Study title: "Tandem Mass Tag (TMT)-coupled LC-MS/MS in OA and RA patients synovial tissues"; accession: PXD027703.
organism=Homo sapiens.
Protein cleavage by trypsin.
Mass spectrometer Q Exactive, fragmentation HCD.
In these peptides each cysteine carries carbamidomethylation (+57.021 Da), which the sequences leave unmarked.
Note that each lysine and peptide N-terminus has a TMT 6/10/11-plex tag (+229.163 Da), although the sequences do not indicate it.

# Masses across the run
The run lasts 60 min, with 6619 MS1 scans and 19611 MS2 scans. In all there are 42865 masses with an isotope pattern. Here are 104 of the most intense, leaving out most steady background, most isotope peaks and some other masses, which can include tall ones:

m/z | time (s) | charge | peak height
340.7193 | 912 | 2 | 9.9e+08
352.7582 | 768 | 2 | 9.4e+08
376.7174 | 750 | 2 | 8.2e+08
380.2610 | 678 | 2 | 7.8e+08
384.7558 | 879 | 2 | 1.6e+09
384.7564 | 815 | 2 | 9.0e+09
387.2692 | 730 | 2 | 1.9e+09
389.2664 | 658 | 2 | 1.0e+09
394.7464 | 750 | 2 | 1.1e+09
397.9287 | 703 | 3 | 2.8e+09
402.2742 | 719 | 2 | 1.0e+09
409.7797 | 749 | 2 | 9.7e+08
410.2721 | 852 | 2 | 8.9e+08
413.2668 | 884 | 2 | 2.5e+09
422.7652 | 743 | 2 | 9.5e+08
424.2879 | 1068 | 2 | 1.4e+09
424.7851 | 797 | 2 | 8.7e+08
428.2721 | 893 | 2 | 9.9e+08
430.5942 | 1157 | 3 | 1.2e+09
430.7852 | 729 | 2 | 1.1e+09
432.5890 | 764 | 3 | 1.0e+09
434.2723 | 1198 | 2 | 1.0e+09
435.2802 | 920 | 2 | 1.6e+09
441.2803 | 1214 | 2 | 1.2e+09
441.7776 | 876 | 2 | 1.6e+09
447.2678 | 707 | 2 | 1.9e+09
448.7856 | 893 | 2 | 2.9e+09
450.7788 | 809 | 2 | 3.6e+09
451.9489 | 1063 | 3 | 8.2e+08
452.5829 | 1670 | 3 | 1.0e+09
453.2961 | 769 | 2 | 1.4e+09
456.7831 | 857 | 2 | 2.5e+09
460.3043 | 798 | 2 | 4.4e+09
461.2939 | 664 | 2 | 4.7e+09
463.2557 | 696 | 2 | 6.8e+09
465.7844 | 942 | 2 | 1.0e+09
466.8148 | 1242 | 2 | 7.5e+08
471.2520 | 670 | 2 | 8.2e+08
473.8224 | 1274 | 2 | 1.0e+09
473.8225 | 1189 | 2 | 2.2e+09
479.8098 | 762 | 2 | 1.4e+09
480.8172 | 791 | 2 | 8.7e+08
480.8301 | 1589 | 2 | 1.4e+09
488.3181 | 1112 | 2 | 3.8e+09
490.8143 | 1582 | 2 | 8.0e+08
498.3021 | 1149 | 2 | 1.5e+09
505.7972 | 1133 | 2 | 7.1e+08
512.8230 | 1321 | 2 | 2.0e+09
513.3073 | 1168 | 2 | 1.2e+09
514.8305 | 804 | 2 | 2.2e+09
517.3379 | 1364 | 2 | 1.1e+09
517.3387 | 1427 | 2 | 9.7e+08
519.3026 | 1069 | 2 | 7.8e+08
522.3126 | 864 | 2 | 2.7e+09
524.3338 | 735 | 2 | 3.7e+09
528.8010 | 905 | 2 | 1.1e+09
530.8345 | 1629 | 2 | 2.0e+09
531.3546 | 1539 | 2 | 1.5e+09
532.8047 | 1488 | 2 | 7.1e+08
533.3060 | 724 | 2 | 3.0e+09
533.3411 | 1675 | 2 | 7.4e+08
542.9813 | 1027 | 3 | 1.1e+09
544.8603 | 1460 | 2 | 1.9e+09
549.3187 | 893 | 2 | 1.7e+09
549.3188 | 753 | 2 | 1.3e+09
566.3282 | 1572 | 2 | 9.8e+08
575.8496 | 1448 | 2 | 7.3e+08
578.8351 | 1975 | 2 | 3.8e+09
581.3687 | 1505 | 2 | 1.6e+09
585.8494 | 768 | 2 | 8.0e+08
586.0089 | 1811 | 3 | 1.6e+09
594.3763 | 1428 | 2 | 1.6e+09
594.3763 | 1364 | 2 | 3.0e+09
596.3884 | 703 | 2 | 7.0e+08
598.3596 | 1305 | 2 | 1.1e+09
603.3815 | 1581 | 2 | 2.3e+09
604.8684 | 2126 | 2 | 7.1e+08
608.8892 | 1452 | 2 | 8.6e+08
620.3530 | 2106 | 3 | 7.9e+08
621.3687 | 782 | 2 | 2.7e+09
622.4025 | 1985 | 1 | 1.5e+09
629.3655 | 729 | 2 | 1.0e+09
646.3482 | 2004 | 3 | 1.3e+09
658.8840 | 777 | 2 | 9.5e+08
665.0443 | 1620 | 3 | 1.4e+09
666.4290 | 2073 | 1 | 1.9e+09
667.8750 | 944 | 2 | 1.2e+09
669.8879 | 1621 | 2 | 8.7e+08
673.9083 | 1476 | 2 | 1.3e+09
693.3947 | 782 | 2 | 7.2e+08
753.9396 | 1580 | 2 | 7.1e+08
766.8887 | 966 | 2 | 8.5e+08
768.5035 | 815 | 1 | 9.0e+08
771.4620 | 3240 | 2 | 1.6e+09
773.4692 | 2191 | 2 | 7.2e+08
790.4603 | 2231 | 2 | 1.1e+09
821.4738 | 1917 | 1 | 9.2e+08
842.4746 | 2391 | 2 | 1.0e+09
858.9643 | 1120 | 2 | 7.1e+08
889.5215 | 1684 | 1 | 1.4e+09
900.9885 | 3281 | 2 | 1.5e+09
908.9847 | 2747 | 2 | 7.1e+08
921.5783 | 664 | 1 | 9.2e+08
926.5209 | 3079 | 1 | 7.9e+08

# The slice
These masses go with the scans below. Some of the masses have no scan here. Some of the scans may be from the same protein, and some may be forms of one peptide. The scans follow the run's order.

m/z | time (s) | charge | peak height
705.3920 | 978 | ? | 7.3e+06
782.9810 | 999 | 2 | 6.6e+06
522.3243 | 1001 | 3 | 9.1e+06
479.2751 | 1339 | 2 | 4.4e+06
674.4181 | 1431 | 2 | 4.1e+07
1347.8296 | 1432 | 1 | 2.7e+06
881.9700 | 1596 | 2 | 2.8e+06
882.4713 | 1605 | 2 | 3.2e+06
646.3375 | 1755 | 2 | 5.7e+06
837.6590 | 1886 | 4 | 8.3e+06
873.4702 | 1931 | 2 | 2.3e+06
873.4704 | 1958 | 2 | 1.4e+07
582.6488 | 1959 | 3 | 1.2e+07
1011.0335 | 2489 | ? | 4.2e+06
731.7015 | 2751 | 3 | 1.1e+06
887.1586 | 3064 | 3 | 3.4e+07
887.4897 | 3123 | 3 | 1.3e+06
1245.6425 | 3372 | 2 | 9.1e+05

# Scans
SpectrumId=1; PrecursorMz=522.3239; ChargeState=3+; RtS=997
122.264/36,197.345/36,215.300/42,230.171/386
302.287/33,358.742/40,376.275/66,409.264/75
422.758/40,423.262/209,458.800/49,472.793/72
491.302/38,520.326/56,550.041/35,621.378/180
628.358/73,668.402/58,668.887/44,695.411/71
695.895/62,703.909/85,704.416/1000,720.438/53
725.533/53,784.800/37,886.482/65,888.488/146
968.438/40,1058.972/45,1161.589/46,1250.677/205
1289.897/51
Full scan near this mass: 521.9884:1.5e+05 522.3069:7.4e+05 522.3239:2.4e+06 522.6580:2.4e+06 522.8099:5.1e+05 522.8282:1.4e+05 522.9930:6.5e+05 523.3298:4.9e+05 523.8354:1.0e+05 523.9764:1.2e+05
Assignments:
230.17  tag ion
358.74  b2++
376.28  y1
423.26  b3++
472.79  b4++
520.33  y3
621.38  y4
720.44  y5
Best hit: KEEVTSGK, firm, 99%

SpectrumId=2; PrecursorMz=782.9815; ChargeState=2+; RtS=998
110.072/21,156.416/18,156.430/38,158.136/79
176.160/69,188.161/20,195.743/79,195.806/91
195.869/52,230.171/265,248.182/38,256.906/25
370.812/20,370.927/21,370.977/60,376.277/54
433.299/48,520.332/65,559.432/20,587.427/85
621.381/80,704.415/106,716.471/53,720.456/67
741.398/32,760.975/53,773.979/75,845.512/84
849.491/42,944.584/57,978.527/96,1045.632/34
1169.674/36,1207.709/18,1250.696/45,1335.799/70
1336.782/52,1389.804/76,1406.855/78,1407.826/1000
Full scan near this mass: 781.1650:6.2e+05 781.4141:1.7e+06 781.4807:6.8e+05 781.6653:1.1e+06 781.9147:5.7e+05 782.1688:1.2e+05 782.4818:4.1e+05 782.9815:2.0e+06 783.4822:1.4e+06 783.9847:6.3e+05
Same neutral mass as scan 1, in a different charge state and at about the same time. Recurring here: scan 1's y1, y3 and y4.
Assignments:
230.17  tag ion
376.28  y1
433.30  y2
520.33  y3
559.43  a1
587.43  b1
621.38  y4
716.47  b2
720.46  y5
773.98  precursor-H2O++
845.51  b3
849.49  y6
944.58  b4
978.53  y7
1045.63  b5
Best hit: KEEVTSGK, firm, 99%

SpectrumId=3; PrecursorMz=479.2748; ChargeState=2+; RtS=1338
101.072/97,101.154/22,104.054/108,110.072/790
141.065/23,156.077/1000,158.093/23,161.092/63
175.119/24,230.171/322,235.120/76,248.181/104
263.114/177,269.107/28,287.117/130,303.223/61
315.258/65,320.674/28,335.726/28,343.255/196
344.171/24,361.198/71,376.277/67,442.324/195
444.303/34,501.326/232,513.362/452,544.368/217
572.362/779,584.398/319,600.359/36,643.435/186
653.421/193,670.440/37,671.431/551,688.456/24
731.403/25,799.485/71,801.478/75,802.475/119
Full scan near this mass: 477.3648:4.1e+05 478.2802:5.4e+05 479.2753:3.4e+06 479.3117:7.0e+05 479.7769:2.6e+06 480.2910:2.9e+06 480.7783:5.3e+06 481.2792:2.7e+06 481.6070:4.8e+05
Assignments:
104.05  imm(M)
110.07  imm(H)
156.08  y1
230.17  tag ion
269.11  y2-H2O
287.12  y2
315.26  a1
343.26  b1
444.30  b2
501.33  b3
544.37  a4
572.36  b4
643.44  a5
653.42  b5-H2O
671.43  b5
802.48  b6
Best hit: LTGAVMH, firm, 98%

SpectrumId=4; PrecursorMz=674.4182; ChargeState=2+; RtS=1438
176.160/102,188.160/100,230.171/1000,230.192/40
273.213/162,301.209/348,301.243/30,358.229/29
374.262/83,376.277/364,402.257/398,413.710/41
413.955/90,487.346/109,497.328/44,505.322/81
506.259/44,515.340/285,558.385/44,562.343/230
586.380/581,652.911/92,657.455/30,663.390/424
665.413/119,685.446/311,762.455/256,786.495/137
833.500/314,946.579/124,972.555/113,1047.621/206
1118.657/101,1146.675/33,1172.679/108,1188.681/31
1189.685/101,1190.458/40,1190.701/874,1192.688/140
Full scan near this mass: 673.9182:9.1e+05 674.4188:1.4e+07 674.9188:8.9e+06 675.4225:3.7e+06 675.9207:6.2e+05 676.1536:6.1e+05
Assignments:
230.17  tag ion
273.21  a1
301.21  b1
374.26  a2
376.28  y1
402.26  b2
487.35  a3
497.33  b3-H2O
505.32  y2
515.34  b3
558.39  a4
562.34  y3
586.38  b4
657.46  a5
663.39  y4
665.41  precursor-H2O++
685.45  b5
762.46  y5
786.50  b6
833.50  y6
946.58  y7
972.56  b8
1047.62  y8
Best hit: ATIAVTGEK, firm, 99%

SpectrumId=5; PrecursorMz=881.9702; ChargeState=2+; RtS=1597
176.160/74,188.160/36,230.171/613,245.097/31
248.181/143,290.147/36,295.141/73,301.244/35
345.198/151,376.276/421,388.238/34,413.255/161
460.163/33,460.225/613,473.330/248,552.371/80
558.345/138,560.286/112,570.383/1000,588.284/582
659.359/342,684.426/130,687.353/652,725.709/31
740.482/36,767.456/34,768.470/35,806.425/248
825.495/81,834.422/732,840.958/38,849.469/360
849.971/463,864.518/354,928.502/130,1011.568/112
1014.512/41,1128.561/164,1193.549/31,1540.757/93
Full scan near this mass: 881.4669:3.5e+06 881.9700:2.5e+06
Assignments:
230.17  tag ion
245.10  internal PM[+15.9949]
345.20  b1
376.28  y1
460.23  b2
473.33  y2
552.37  y3-H2O
560.29  a3
570.38  y3
588.28  b3
659.36  a4
684.43  y4
687.35  b4
806.43  a5
834.42  b5
849.47  precursor-CH4SO++
849.97  precursor-CH4SO++ isotope
864.52  y6-CH4SO
1014.51  b7-CH4SO
1128.56  b8-CH4SO
Best hit: DDQVFPM[+15.9949]NPPK at M+1, good, 85%; DDQVFP[+15.9949]MNPPK at M+1, speculative, 15%

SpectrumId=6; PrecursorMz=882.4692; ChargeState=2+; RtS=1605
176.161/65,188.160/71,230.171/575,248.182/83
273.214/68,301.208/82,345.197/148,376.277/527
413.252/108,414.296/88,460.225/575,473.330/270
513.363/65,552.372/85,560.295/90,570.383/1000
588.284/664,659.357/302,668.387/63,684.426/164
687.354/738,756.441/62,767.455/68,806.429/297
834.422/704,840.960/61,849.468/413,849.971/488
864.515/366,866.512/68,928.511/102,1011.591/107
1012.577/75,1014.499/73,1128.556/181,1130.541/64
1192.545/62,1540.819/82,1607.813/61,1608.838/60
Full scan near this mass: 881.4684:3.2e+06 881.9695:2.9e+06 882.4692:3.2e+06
Assignments:
230.17  tag ion
345.20  b1
376.28  y1
460.23  b2
473.33  y2
552.37  y3-H2O
560.30  a3
570.38  y3
588.28  b3
659.36  a4
684.43  y4
687.35  b4
806.43  a5
834.42  b5
849.47  precursor-CH4SO++
849.97  precursor-CH4SO++ isotope
864.52  y6-CH4SO
928.51  y6
1011.59  y7-CH4SO
1128.56  b8-CH4SO
1192.55  b8
Best hit: DDQVFPM[+15.9949]NPPK at M+2, fair, 80%; DDQVFP[+15.9949]MNPPK at M+2, speculative, 15%

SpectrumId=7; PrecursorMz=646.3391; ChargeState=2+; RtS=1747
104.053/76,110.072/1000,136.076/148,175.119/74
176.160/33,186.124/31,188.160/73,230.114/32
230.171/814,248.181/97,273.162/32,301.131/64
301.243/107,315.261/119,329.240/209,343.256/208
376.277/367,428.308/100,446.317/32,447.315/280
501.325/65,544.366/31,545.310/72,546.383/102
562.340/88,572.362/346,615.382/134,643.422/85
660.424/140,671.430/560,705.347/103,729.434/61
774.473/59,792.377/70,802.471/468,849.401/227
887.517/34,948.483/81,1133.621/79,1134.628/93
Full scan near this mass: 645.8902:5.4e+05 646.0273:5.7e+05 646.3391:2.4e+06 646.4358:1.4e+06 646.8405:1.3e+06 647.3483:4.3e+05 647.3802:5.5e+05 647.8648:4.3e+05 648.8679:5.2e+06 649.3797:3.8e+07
Compared with scan 3, this peptide measures about 334.13 Da heavier. Recurring here: scan 3's b1, b3, b4, b5 and b6.
Assignments:
104.05  imm(M)
110.07  imm(H)
136.08  imm(Y)
230.11  internal TGA
230.17  tag ion
301.13  internal HY
315.26  a1
343.26  b1
501.33  b3
544.37  a4
572.36  b4
671.43  b5
774.47  a6
802.47  b6
Best hit: LTGAVMHYGN, good, 95%

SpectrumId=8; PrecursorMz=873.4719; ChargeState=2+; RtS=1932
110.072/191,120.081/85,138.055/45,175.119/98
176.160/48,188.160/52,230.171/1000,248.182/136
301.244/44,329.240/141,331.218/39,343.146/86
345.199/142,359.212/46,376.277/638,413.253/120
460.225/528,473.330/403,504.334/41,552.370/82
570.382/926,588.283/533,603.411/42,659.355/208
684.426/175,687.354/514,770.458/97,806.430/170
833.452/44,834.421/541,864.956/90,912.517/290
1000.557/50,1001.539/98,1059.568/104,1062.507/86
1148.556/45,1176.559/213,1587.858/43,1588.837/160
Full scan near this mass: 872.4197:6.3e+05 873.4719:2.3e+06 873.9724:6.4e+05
Assignments:
120.08  imm(F)
230.17  tag ion
343.15  internal PMN
345.20  b1
376.28  y1
460.23  b2
473.33  y2
552.37  y3-H2O
570.38  y3
588.28  b3
659.36  a4
684.43  y4
687.35  b4
806.43  a5
834.42  b5
864.96  precursor-NH3++
912.52  y6
1062.51  b7
1148.56  a8
1176.56  b8
Best hit: DDQVFPMNPPK, firm, 99%

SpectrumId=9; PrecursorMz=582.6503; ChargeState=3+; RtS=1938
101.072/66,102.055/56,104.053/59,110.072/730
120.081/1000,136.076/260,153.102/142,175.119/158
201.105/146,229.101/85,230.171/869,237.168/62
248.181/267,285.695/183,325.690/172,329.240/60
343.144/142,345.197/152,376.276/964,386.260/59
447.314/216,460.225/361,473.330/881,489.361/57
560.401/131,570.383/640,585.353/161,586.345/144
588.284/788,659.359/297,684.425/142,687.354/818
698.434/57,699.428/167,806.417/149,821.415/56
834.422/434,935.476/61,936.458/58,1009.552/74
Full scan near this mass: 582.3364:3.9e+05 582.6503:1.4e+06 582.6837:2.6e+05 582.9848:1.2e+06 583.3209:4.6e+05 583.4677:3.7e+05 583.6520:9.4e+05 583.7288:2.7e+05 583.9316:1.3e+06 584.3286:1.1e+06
The same neutral mass as scan 8, at another charge and at about the same time. Shared peaks include that scan's b2, b3, b4, b5, y1, y2, y3 and y4.
Assignments:
101.07  imm(Q)
104.05  imm(M)
120.08  imm(F)
201.11  internal PM-CO
229.10  internal PM
230.17  tag ion
237.17  y2++
285.70  y3++
343.14  internal PMN
345.20  b1
376.28  y1
460.23  b2
473.33  y2
570.38  y3
588.28  b3
659.36  a4
684.43  y4
687.35  b4
834.42  b5
Best hit: DDQVFPMNPPK, firm, 99%

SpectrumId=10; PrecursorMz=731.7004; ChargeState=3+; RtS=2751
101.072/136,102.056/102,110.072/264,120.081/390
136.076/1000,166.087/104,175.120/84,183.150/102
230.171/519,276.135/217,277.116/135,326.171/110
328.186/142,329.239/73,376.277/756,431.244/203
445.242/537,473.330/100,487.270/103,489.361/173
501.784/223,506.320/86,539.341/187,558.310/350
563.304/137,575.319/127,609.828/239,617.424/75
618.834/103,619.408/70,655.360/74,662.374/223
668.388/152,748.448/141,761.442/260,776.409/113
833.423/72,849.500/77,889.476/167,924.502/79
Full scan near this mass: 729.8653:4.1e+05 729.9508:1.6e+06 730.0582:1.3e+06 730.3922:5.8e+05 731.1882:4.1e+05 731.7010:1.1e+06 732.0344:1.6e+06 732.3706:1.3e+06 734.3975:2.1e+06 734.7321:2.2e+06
Assignments:
101.07  imm(Q)
102.06  imm(E)
110.07  imm(H)
120.08  imm(F)
136.08  imm(Y)
166.09  y1
230.17  tag ion
276.14  y2-H2O
277.12  y2-NH3
445.24  b6++
487.27  b2
501.78  b7++
558.31  b3
575.32  b8++
609.83  b9-H2O++
618.83  b9++
655.36  b4
776.41  b12++
833.42  b13++
889.48  b6
Best hit: QEAPPHIFSISDNAYQF, firm, 99%

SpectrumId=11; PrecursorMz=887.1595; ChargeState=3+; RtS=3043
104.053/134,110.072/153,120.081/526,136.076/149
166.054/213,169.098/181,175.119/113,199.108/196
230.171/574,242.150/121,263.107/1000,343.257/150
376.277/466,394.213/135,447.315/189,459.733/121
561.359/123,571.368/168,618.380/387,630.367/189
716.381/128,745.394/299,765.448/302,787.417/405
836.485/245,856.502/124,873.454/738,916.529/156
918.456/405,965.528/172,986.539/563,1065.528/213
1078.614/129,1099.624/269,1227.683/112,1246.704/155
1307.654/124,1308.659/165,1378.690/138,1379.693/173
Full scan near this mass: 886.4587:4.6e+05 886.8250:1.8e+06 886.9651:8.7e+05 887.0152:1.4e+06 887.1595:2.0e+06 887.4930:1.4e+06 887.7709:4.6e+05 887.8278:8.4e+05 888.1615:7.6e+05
Assignments:
120.08  imm(F)
169.10  internal PA
230.17  tag ion
242.15  internal QI
376.28  y1
447.32  y2
561.36  y3
618.38  y4
630.37  b4
745.39  b5
765.45  y5
836.49  y6
873.45  b6
965.53  y7
986.54  b7
1078.61  y8
1099.62  b8
1227.68  b9
1246.70  y10
Best hit: GTLEDQIIQANPALEAFGNAK at M+1, good, 90%

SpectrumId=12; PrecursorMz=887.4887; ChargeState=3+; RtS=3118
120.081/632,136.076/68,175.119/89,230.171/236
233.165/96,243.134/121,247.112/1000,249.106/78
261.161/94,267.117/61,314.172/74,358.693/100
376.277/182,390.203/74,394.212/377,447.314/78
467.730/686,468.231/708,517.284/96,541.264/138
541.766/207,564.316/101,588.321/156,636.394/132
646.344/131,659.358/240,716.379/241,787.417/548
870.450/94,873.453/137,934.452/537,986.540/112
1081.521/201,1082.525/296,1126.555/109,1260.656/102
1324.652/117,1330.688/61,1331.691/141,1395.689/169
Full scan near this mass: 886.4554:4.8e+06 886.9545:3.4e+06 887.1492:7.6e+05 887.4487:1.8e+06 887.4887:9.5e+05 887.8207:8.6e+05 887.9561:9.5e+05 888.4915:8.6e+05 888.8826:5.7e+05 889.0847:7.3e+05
Assignments:
120.08  imm(F)
230.17  tag ion
376.28  y1
447.31  y2
873.45  b6
986.54  b7
Best hit: GTLEDQIISAN[+0.9840]PLLEAFGNAK, speculative, 20%; CPIKEEIALTSGEWEVLAR at M+1, speculative, 15%; GTLEDQIISANPLLEAFGN[+0.9840]AK, speculative, 10%

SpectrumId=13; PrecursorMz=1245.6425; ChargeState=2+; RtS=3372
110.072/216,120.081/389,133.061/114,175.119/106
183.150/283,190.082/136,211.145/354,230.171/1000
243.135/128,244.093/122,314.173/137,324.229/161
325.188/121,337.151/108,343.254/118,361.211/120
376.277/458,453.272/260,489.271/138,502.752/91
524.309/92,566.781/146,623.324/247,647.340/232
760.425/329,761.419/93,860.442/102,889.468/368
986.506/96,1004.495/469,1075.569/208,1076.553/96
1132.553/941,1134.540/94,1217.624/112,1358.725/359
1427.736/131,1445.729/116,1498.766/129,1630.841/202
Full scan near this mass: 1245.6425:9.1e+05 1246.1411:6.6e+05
Assignments:
120.08  imm(F)
133.06  y1
183.15  internal PL-CO
190.08  y2
211.15  internal PL
230.17  tag ion
243.14  internal LE
244.09  internal DQ
314.17  internal LEA
324.23  internal PLL
325.19  internal NPL
337.15  y3
361.21  b1
453.27  internal PLLE
489.27  b2
524.31  internal PLLEA
647.34  b4
760.43  b5
889.47  b6
1004.50  b7
1132.55  b8
1358.73  b10
1427.74  b11-H2O
1630.84  b13
Best hit: MQGTLEDQIISANPLLEAFGN, firm, 99%

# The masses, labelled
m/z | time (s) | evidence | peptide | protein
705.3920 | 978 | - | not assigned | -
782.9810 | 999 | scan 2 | KEEVTSGK | MYH1
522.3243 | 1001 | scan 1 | KEEVTSGK | MYH1
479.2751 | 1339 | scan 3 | LTGAVMH | MYH1 (or a close relative)
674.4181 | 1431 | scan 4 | ATIAVTGEK | MYH1 (or a close relative)
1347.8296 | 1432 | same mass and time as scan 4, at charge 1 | ATIAVTGEK | MYH1 (or a close relative)
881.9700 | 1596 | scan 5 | DDQVFPM[+15.9949]NPPK at M+1 (site uncertain) | MYH1 (or a close relative)
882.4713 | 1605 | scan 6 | DDQVFPM[+15.9949]NPPK at M+2 (site uncertain) | MYH1 (or a close relative)
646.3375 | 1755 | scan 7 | LTGAVMHYGN | MYH1 (or a close relative)
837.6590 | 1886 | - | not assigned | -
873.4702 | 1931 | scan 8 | DDQVFPMNPPK | MYH1 (or a close relative)
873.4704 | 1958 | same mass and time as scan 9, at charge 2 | DDQVFPMNPPK | MYH1 (or a close relative)
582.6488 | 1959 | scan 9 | DDQVFPMNPPK | MYH1 (or a close relative)
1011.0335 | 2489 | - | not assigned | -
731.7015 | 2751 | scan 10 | QEAPPHIFSISDNAYQF | MYH1 (or a close relative)
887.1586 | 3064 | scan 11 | GTLEDQIIQANPALEAFGNAK at M+1 | MYH7 (or a close relative)
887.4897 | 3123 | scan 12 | GTLEDQIISAN[+0.9840]PLLEAFGNAK (only a guess) | MYH1 (or a close relative), if the peptide is right
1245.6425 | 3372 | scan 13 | MQGTLEDQIISANPLLEAFGN | MYH1 (or a close relative)

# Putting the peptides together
- Scans 1, 2, 3, 4, 5, 6, 7, 8, 9, 10 and 13: 7 peptides of Myosin-1 (MYH1, P12882). These scans cover residues 74-84, 149-165, 197-205, 207-235 and 355-364 of its 1939 residues. 6 of the peptides could also come from a close relative. Scan 12 may belong here too.